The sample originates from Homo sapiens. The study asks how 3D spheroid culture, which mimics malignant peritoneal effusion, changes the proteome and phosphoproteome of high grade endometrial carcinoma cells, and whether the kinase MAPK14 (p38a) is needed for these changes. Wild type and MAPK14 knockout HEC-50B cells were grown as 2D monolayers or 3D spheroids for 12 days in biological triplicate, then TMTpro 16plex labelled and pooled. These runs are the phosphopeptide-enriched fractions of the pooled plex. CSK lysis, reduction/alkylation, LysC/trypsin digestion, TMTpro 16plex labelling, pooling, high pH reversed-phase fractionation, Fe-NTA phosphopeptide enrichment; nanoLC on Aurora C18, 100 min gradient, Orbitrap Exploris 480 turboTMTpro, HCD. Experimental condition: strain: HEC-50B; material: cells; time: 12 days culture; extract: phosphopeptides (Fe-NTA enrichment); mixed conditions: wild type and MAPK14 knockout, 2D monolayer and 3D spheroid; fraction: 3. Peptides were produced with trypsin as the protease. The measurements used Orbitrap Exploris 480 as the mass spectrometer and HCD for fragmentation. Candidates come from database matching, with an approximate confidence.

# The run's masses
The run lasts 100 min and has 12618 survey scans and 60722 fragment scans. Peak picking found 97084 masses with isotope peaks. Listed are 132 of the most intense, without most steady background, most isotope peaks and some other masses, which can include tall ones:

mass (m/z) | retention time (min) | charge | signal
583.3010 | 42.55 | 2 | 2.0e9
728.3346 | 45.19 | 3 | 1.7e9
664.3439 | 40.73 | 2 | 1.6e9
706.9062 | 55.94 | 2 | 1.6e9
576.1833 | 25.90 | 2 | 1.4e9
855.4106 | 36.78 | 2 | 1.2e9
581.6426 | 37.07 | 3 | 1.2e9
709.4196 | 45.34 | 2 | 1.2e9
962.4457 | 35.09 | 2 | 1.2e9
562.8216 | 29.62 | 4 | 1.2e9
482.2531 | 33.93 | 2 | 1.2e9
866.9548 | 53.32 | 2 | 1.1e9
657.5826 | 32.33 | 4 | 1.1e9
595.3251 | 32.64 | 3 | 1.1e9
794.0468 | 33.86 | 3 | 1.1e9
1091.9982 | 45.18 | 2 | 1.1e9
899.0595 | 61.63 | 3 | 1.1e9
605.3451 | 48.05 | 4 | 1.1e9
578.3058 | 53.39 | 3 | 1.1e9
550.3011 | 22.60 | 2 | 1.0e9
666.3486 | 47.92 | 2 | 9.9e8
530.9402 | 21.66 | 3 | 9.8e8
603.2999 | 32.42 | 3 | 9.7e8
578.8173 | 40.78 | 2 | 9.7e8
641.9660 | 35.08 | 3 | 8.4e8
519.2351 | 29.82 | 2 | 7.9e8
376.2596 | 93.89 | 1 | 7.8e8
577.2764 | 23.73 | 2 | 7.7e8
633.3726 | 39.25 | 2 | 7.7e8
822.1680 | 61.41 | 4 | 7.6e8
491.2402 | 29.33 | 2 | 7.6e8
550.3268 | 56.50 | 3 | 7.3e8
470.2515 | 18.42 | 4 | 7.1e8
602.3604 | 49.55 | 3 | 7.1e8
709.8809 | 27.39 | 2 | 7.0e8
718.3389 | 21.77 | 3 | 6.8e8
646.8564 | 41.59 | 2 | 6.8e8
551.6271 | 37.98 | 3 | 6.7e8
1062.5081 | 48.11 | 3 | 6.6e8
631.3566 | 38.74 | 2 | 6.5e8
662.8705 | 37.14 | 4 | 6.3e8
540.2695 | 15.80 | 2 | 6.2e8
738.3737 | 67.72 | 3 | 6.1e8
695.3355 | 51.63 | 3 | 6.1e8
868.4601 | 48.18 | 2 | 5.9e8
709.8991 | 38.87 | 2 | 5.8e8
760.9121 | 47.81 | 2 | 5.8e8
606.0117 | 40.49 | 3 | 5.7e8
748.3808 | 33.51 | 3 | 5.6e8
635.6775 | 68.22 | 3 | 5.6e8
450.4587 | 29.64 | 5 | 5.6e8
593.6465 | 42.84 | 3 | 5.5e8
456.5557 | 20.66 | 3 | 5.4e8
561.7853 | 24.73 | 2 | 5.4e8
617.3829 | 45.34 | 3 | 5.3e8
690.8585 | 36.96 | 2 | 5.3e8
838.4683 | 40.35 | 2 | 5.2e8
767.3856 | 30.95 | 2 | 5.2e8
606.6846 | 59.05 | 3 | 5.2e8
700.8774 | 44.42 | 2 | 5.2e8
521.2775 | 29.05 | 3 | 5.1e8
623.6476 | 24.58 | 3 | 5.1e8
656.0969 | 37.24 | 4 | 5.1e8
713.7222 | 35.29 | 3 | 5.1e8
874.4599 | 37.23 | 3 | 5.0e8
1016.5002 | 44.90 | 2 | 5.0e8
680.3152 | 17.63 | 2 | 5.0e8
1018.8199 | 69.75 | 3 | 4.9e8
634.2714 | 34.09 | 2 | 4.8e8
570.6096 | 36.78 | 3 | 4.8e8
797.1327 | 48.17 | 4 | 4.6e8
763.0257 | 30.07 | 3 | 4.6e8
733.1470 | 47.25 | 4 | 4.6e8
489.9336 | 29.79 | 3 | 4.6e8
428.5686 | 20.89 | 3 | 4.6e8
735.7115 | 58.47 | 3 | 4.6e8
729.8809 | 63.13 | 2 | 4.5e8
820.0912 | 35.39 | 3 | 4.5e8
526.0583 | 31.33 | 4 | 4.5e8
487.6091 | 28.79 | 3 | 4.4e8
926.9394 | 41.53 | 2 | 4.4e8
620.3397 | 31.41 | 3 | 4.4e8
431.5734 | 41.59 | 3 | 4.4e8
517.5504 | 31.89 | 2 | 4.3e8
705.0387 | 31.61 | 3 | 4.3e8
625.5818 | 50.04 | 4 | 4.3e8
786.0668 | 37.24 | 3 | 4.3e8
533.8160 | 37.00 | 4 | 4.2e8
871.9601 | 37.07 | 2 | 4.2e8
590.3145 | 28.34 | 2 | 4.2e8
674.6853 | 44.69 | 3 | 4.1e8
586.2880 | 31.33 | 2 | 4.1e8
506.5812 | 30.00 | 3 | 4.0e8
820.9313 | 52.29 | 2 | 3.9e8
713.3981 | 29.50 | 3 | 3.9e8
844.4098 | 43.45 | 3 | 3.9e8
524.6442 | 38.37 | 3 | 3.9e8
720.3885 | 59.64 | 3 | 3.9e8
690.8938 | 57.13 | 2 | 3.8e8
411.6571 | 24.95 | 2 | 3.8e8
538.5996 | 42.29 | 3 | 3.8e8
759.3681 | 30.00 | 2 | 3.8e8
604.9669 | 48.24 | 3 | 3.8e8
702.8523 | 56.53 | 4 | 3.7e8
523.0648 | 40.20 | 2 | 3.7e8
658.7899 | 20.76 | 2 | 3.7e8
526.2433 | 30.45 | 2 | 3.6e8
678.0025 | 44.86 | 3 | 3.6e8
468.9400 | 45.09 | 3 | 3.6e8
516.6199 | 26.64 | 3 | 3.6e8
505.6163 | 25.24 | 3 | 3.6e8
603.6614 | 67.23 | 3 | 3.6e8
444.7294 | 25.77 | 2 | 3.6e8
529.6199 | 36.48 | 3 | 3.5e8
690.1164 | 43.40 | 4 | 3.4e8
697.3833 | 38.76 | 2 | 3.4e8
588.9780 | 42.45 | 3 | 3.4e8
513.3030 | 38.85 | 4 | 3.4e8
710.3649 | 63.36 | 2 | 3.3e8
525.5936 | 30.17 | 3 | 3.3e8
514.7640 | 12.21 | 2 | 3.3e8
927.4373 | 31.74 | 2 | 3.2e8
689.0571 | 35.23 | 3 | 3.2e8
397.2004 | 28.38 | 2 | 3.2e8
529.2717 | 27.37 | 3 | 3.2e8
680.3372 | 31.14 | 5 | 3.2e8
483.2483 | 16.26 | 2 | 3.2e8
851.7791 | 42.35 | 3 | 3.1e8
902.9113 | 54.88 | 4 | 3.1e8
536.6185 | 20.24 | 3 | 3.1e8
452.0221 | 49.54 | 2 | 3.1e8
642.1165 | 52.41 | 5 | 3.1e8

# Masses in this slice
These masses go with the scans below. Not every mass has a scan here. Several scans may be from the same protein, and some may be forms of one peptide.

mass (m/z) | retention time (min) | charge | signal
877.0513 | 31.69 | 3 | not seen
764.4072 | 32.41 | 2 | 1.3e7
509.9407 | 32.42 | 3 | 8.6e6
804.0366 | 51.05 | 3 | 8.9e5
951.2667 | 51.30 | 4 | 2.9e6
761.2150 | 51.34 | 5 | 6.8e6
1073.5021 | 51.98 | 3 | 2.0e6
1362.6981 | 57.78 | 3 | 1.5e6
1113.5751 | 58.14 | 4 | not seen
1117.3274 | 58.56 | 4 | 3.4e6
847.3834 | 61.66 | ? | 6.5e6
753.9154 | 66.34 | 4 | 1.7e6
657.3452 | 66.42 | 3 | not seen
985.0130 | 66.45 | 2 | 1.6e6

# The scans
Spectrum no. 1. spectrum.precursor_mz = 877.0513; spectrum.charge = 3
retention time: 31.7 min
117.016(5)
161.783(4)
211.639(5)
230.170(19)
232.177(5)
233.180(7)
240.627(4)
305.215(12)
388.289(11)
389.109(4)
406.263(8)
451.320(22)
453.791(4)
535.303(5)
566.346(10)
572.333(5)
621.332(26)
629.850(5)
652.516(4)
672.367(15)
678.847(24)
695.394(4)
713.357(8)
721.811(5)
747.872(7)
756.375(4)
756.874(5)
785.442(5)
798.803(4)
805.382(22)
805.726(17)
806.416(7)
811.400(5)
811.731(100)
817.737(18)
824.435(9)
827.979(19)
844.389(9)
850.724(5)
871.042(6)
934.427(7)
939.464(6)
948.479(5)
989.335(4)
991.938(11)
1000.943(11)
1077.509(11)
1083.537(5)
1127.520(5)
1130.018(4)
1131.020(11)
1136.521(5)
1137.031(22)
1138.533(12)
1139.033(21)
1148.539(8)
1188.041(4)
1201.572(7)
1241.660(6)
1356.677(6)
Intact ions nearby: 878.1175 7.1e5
What it could be: {"[TMTpro]-THELRQGDDS[Phospho]S[Phospho]DEEDK[TMTpro]": "very high"}
From: Syntaxin-4 (STX4, Q12846)
Fragment annotation: 305.215 [whole tag], 406.263 [b1], 451.320 [y1], 535.303 [b6++], 566.346 [y2], 621.332 [b8++], 672.367 [b3], 678.847 [b9++], 695.394 [y3], 713.357 [b10-H3PO4++], 785.442 [b4], 806.416 [y4-H2O], 824.435 [y4], 844.389 [parent-H3PO4+++], 871.042 [parent-H2O+++], 939.464 [y5], 1241.660 [b8], 1356.677 [b9]

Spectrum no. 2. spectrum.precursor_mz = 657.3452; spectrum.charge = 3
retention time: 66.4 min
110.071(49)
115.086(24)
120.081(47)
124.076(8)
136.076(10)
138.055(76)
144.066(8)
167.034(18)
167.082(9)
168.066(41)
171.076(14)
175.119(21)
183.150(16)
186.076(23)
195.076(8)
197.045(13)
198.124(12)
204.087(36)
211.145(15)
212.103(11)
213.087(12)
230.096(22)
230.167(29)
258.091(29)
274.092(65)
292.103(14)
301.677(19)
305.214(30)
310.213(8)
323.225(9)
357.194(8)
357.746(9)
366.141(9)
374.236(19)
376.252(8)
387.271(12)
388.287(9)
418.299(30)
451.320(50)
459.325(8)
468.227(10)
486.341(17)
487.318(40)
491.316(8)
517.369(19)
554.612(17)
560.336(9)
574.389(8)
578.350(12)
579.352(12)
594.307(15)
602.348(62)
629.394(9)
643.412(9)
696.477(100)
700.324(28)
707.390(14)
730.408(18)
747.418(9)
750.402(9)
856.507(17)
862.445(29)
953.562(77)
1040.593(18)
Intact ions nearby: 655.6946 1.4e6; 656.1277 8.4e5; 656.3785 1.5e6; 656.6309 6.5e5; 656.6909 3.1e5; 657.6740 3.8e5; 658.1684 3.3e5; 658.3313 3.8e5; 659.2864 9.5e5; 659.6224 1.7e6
What it could be: {"[TMTpro]-S[Phospho]LDQTSPC[Carbamidomethyl]PLVLVR picked at isotope +1": "very high"}
From: Dynamin-binding protein (DNMBP, Q6XZF7)
Fragment annotation: 175.119 [y1], 305.214 [whole tag], 310.213 [internal-PLV], 387.271 [y3], 468.227 [internal-PC[Carbamidomethyl]PL], 486.341 [y4], 487.318 [b2-H3PO4], 602.348 [b3-H3PO4], 696.477 [y6], 700.324 [b3], 730.408 [b4-H3PO4], 856.507 [y7], 953.562 [y8], 1040.593 [y9]

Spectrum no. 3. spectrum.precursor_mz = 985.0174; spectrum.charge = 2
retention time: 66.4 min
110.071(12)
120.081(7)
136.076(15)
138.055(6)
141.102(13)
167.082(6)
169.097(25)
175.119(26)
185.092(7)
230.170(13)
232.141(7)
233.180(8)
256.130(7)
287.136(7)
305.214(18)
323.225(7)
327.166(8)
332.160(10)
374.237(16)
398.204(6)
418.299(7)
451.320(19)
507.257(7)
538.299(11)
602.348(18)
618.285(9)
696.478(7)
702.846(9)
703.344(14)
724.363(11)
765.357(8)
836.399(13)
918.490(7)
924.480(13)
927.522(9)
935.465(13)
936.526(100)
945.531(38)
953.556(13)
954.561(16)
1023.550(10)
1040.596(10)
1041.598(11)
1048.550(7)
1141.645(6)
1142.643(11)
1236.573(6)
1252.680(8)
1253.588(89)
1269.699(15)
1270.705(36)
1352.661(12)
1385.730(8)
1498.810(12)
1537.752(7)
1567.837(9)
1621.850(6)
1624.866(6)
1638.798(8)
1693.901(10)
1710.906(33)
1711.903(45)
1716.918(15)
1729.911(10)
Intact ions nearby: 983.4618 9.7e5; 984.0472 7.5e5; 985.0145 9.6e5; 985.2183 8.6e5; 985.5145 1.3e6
What it could be: {"[TMTpro]-S[Phospho]LDQTSPC[Carbamidomethyl]PLVLVR": "high"}
From: Dynamin-binding protein (DNMBP, Q6XZF7)
Fragment annotation: 175.119 [y1], 305.214 [whole tag], 602.348 [b3-H3PO4], 696.478 [y6], 918.490 [b6-H3PO4], 936.526 [y8-NH3], 953.556 [y8], 1040.596 [y9], 1041.598 [y9 iso1], 1141.645 [y10], 1252.680 [y11-NH3], 1269.699 [y11]

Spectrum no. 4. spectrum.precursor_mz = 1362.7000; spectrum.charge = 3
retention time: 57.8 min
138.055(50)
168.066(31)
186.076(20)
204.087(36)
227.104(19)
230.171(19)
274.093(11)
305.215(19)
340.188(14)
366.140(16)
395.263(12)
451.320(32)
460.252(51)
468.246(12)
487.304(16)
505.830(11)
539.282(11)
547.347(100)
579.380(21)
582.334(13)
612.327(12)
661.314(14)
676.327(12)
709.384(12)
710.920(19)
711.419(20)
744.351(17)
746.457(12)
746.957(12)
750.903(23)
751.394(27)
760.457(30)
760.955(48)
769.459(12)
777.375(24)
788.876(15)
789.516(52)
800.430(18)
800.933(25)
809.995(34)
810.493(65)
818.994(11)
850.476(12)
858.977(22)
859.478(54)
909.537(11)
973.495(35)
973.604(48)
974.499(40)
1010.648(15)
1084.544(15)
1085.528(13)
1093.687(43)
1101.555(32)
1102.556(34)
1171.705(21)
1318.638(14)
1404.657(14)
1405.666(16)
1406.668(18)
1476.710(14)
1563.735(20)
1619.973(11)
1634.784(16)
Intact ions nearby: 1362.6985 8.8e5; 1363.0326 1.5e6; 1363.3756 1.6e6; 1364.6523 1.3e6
What it could be: {"[TMTpro]-SSVK[TMTpro]T[Phospho]PETVVPTAPELQASASTDQPVTSEPTSR": "high"}
From: Mediator of DNA damage checkpoint protein 1 (MDC1, Q14676)
Fragment annotation: 305.215 [whole tag], 340.188 [internal-PEL], 460.252 [y4], 468.246 [internal-PELQ], 505.830 [b4++], 539.282 [internal-PELQA], 547.347 [b5-H3PO4++], 676.327 [y6], 709.384 [b7++], 710.920 [b8-H3PO4++], 711.419 [b8-H3PO4++ iso1], 750.903 [b8-H2O++], 751.394 [b8-NH3++], 760.457 [b9-H3PO4++], 760.955 [b9-H3PO4++ iso1], 777.375 [y7], 800.430 [b9-H2O++], 800.933 [b9-NH3++], 809.995 [b10-H3PO4++], 810.493 [b10-H3PO4++ iso1], 858.977 [b10++], 973.495 [y9], 974.499 [y9 iso1], 1010.648 [b4], 1093.687 [b5-H3PO4], 1101.555 [y10], 1102.556 [y10 iso1], 1404.657 [y13], 1405.666 [y13 iso1], 1406.668 [y13 iso2]

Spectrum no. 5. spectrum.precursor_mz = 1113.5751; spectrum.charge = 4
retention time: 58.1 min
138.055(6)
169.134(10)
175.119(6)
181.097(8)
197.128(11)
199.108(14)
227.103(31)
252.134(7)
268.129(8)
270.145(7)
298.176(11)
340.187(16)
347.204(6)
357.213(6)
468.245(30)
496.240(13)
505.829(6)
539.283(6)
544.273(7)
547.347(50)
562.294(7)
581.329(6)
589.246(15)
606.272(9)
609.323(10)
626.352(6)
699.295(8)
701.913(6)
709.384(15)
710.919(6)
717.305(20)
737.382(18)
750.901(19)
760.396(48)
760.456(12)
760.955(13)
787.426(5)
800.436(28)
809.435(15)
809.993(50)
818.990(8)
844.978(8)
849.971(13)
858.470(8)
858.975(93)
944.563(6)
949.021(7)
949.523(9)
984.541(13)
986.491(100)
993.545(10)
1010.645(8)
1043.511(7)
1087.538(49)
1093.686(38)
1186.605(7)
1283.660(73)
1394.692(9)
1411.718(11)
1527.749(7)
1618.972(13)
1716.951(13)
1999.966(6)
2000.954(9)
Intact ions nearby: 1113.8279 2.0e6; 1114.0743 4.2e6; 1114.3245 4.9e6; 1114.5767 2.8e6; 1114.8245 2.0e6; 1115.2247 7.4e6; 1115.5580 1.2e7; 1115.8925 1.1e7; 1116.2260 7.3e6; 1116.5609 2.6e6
What it could be: {"[TMTpro]-SSVK[TMTpro]T[Phospho]PETVVPAAPELQPSTSTDQPVTPEPTSRATR picked at isotope +1": "very low", "[TMTpro]-SSVK[TMTpro]T[Phospho]PETVVPAAPELQ[Deamidated]PSTSTDQPVTPEPTSRATR": "very low", "[TMTpro]-SSVK[TMTpro]T[Phospho]PETVVPAAPELQPSTSTDQ[Deamidated]PVTPEPTSRATR": "very low"}
From: Mediator of DNA damage checkpoint protein 1 (MDC1, Q14676)
Fragment annotation for the leading candidate: 169.134 [internal-VP-CO], 175.119 [y1], 181.097 [internal-TP-H2O], 197.128 [internal-VP], 199.108 [internal-TP], 227.103 [internal-PE], 298.176 [internal-PVT], 340.187 [internal-PEL], 347.204 [y3], 468.245 [internal-PELQ], 505.829 [b4++], 547.347 [b5-H3PO4++], 589.246 [internal-PSTSTD], 709.384 [b7++], 710.919 [b8-H3PO4++], 750.901 [b8-H2O++], 760.456 [b9-H3PO4++], 760.955 [b9-H3PO4++ iso1], 800.436 [b9-H2O++], 809.435 [b9++], 809.993 [b10-H3PO4++], 849.971 [b10-H2O++], 858.975 [b10++], 1010.645 [b4], 1093.686 [b5-H3PO4], 1618.972 [b10-H3PO4], 1716.951 [b10]

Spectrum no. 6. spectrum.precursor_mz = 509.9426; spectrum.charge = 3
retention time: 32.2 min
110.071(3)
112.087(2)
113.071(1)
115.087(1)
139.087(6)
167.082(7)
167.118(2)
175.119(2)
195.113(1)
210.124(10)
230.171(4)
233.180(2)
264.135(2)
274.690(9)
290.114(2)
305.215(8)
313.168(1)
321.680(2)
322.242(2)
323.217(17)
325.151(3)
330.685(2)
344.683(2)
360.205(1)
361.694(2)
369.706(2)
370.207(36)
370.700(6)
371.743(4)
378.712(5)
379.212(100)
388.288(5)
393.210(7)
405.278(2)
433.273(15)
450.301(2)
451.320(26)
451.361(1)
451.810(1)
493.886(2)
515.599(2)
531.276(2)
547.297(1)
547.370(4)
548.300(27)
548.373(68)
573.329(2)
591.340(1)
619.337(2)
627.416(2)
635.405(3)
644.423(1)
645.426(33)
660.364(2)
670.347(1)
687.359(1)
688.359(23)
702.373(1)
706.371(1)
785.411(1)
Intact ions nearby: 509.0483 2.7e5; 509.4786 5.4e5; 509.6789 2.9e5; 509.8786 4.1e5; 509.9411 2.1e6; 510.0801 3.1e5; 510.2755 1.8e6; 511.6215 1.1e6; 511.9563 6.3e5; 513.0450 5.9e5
What it could be: {"[TMTpro]-QDAS[Phospho]PPPK[TMTpro]": "very high"}
From: Dynamin-binding protein (DNMBP, Q6XZF7)
Fragment annotation: 167.118 [internal-PP-CO], 195.113 [internal-PP], 274.690 [y2++], 305.215 [whole tag], 323.217 [y3++], 371.743 [y4++], 405.278 [a1], 433.273 [b1], 451.320 [y1], 531.276 [b2-NH3], 548.300 [b2], 548.373 [y2], 591.340 [a3], 619.337 [b3], 627.416 [y3-H2O], 645.426 [y3], 688.359 [b4-H3PO4], 785.411 [b5-H3PO4]

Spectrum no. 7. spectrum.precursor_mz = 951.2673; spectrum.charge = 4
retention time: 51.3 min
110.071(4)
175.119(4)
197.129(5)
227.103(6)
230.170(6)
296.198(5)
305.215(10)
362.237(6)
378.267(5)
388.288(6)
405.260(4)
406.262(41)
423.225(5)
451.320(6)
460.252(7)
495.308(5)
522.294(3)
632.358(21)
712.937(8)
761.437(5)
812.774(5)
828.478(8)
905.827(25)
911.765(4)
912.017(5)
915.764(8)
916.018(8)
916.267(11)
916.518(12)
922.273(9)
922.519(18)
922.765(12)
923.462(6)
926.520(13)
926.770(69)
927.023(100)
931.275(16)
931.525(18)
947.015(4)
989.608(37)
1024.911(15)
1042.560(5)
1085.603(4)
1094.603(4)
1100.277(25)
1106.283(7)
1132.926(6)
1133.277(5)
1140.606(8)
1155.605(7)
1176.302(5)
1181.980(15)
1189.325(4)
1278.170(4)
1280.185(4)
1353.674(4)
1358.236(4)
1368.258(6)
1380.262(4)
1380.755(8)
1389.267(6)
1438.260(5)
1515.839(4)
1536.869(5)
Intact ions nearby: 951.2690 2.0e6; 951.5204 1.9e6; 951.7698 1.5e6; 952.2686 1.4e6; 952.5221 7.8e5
What it could be: {"[TMTpro]-TPEPVVPTAPELRPSTSTDRPVT[Phospho]PK[TMTpro]PTSR": "high"}
From: Mediator of DNA damage checkpoint protein 1 (MDC1, Q14676)
Fragment annotation: 175.119 [y1], 296.198 [internal-PVV], 305.215 [whole tag], 378.267 [a1], 406.262 [b1], 423.225 [internal-PEPV], 460.252 [y4], 495.308 [y6++], 522.294 [internal-PEPVV], 632.358 [b3], 712.937 [y10-H3PO4++], 812.774 [b20+++], 828.478 [b5], 926.770 [parent-H3PO4++++], 927.023 [parent-H3PO4++++ iso1], 947.015 [parent-NH3++++], 989.608 [y6], 1132.926 [y28+++], 1140.606 [b19++], 1358.236 [b23-H3PO4++], 1389.267 [y23-H3PO4++], 1438.260 [y23++], 1536.869 [y26-H3PO4++]

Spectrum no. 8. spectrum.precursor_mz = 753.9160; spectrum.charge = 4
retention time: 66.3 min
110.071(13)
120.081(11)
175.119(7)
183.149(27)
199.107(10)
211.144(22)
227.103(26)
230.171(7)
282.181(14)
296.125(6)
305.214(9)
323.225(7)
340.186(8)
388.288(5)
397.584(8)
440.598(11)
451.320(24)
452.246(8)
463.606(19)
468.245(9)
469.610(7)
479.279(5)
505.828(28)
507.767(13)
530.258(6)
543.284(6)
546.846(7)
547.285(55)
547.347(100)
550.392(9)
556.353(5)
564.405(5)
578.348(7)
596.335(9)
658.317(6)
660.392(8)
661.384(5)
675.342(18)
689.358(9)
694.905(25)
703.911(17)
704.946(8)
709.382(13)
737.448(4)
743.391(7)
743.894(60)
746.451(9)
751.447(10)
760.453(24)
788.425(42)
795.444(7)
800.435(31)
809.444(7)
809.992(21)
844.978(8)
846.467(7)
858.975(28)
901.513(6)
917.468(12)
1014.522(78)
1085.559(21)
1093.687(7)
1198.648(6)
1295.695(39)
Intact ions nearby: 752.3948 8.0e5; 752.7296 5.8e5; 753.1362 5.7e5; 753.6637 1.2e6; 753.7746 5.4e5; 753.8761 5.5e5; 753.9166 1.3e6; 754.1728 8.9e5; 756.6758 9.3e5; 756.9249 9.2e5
What it could be: {"[TMTpro]-SSVK[TMTpro]T[Phospho]PESIVPIAPELQPSTSR picked at isotope +1": "very high"}
From: Mediator of DNA damage checkpoint protein 1 (MDC1, Q14676)
Fragment annotation: 175.119 [y1], 183.149 [internal-PI-CO], 199.107 [internal-PE-CO], 211.144 [internal-PI], 227.103 [internal-PE], 282.181 [internal-PIA], 305.214 [whole tag], 340.186 [internal-PEL], 468.245 [internal-PELQ], 479.279 [b2], 505.828 [b4++], 507.767 [y9++], 530.258 [y5-NH3], 543.284 [y10++], 547.285 [y5], 547.347 [b5-H3PO4++], 578.348 [b3], 596.335 [b5++], 658.317 [y6-NH3], 660.392 [b7-H3PO4++], 675.342 [y6], 703.911 [b8-H3PO4++], 709.382 [b7++], 743.894 [b8-H2O++], 760.453 [b9-H3PO4++], 788.425 [y7], 800.435 [b9-H2O++], 809.444 [b9++], 809.992 [b10-H3PO4++], 858.975 [b10++], 917.468 [y8], 1014.522 [y9], 1085.559 [y10], 1093.687 [b5-H3PO4], 1198.648 [y11], 1295.695 [y12]

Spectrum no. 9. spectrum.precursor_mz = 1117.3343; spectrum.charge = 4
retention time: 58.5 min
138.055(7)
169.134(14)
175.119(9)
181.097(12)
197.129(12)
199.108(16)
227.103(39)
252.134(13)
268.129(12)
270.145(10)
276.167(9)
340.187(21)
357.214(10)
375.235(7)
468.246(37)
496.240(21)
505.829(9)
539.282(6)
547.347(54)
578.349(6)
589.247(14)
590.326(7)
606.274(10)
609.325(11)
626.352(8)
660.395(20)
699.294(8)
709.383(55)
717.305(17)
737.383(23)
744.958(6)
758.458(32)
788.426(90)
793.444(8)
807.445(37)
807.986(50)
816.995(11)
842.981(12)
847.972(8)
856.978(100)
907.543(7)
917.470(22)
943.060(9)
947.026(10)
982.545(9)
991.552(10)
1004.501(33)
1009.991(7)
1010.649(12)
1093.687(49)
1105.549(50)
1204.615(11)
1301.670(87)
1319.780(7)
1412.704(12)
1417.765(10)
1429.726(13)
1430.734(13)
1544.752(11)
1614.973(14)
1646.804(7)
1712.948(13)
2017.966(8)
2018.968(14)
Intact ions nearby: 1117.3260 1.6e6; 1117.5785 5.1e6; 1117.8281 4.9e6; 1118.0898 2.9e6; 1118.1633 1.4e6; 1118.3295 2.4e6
What it could be: {"[TMTpro]-SSVK[TMTpro]T[Phospho]PEPVVPTAPELQPSTSTDQPVTSEPTSQVTR": "high"}
From: Mediator of DNA damage checkpoint protein 1 (MDC1, Q14676)
Fragment annotation: 169.134 [internal-PV-CO], 175.119 [y1], 181.097 [internal-PT-H2O], 197.129 [internal-PV], 199.108 [internal-PT], 227.103 [internal-PE], 252.134 [internal-PTA-H2O], 270.145 [internal-PTA], 276.167 [y2], 340.187 [internal-PEL], 375.235 [y3], 468.246 [internal-PELQ], 496.240 [internal-PTAPE], 505.829 [b4++], 547.347 [b5-H3PO4++], 578.349 [b3], 589.247 [internal-PSTSTD], 590.326 [y5], 609.325 [internal-PTAPEL], 660.395 [b7-H3PO4++], 709.383 [b7++], 758.458 [b9-H3PO4++], 788.426 [y7], 807.445 [b9++], 807.986 [b10-H3PO4++], 847.972 [b10-H2O++], 856.978 [b10++], 917.470 [y8], 947.026 [b12-H2O++], 982.545 [b13-H2O++], 991.552 [b13++], 1004.501 [y9], 1010.649 [b4], 1093.687 [b5-H3PO4], 1105.549 [y10], 1204.615 [y11], 1301.670 [y12], 1319.780 [b7-H3PO4], 1412.704 [y13-NH3], 1417.765 [b7], 1429.726 [y13], 1430.734 [y13 iso1], 1544.752 [y14], 1614.973 [b10-H3PO4], 1712.948 [b10], 2017.966 [y19], 2018.968 [y19 iso1]

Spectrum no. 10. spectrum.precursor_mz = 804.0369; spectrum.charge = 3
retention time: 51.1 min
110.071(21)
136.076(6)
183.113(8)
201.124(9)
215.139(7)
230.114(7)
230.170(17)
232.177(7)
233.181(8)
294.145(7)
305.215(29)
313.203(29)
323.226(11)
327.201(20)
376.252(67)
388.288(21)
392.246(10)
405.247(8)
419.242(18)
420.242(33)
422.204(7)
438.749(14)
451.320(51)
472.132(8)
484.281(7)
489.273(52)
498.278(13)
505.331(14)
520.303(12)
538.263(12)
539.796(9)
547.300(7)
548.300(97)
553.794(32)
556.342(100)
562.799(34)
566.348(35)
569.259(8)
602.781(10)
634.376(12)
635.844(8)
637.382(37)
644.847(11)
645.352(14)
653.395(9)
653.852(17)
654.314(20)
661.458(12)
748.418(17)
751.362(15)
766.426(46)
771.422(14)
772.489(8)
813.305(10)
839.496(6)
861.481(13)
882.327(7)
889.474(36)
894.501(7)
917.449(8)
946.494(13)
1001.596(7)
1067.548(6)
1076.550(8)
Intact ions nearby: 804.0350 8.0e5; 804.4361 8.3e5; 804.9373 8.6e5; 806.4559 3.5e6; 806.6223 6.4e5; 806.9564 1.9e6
What it could be: {"[TMTpro]-DQPPFGDS[Phospho]DDSVEADK[TMTpro]": "high", "[TMTpro]-DQPPFGDSDDS[Phospho]VEADK[TMTpro]": "very low"}
From: Mediator of DNA damage checkpoint protein 1 (MDC1, Q14676)
Fragment annotation for the leading candidate: 305.215 [whole tag], 392.246 [a1], 420.242 [b1], 451.320 [y1], 520.303 [a2], 548.300 [b2], 566.348 [y2], 637.382 [y3], 645.352 [b3], 748.418 [y4-H2O], 766.426 [y4], 861.481 [a5], 889.474 [b5], 946.494 [b6], 1067.548 [y7]

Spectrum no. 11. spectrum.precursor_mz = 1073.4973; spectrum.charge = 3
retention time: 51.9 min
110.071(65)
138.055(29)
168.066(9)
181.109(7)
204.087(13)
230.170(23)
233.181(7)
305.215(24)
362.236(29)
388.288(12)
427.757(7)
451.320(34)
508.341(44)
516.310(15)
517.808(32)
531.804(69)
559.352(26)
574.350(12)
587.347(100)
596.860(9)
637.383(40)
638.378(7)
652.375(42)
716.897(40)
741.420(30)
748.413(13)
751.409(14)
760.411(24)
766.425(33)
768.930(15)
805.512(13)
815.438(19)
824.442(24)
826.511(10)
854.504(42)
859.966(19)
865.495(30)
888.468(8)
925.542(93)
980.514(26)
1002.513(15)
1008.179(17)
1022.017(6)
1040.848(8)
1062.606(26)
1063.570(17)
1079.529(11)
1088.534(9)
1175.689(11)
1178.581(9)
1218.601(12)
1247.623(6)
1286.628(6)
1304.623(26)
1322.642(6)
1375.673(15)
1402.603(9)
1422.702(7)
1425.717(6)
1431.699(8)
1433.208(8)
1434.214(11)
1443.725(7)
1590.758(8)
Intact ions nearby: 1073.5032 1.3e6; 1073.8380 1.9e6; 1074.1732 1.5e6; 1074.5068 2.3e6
What it could be: {"[TMTpro]-GPGAPGLAHLQESQAGS[Phospho]DT[Phospho]DVEEGK[TMTpro]": "high"}
From: Mediator of DNA damage checkpoint protein 1 (MDC1, Q14676)
Fragment annotation: 110.071 [immonium H], 305.215 [whole tag], 362.236 [b1], 451.320 [y1], 508.341 [y2], 516.310 [b3], 531.804 [b9++], 559.352 [a4], 587.347 [b4], 637.383 [y3], 652.375 [b11++], 716.897 [b12++], 741.420 [b6], 748.413 [y4-H2O], 751.409 [b13-H2O++], 760.411 [b13++], 766.425 [y4], 815.438 [b14-H2O++], 824.442 [b14++], 826.511 [a7], 854.504 [b7], 859.966 [b15++], 865.495 [y5], 888.468 [b16++], 925.542 [b8], 980.514 [y6], 1040.848 [parent-H3PO4+++], 1062.606 [b9], 1175.689 [b10], 1178.581 [y8-H3PO4], 1402.603 [y10-H3PO4]

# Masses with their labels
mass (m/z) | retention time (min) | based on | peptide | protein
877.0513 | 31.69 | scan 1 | [TMTpro]-THELRQGDDS[Phospho]S[Phospho]DEEDK[TMTpro] | STX4
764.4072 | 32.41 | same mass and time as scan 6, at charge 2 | [TMTpro]-QDAS[Phospho]PPPK[TMTpro] | DNMBP
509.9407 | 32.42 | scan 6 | [TMTpro]-QDAS[Phospho]PPPK[TMTpro] | DNMBP
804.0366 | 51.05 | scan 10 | [TMTpro]-DQPPFGDS[Phospho]DDSVEADK[TMTpro] (site uncertain) | MDC1
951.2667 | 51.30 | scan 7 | [TMTpro]-TPEPVVPTAPELRPSTSTDRPVT[Phospho]PK[TMTpro]PTSR | MDC1
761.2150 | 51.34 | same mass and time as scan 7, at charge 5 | [TMTpro]-TPEPVVPTAPELRPSTSTDRPVT[Phospho]PK[TMTpro]PTSR | MDC1
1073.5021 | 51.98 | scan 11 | [TMTpro]-GPGAPGLAHLQESQAGS[Phospho]DT[Phospho]DVEEGK[TMTpro] | MDC1
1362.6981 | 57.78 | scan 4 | [TMTpro]-SSVK[TMTpro]T[Phospho]PETVVPTAPELQASASTDQPVTSEPTSR | MDC1
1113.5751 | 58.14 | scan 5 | [TMTpro]-SSVK[TMTpro]T[Phospho]PETVVPAAPELQPSTSTDQPVTPEPTSRATR picked at isotope +1 (uncertain) | MDC1
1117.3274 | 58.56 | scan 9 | [TMTpro]-SSVK[TMTpro]T[Phospho]PEPVVPTAPELQPSTSTDQPVTSEPTSQVTR | MDC1
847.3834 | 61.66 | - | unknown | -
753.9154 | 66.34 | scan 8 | [TMTpro]-SSVK[TMTpro]T[Phospho]PESIVPIAPELQPSTSR picked at isotope +1 | MDC1
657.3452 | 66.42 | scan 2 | [TMTpro]-S[Phospho]LDQTSPC[Carbamidomethyl]PLVLVR picked at isotope +1 | DNMBP
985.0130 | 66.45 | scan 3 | [TMTpro]-S[Phospho]LDQTSPC[Carbamidomethyl]PLVLVR | DNMBP

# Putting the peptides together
- Scans 2, 3 and 6: 2 peptides of Dynamin-binding protein (DNMBP, Q6XZF7). These scans cover residues 684-697 and 1404-1411 of its 1577 residues.
- Scans 4, 5, 7, 8, 9, 10 and 11: 7 peptides of Mediator of DNA damage checkpoint protein 1 (MDC1, Q14676). These scans cover residues 360-384, 488-503, 1153-1188, 1280-1308, 1481-1513, 1522-1557 and 1563-1584 of its 2089 residues.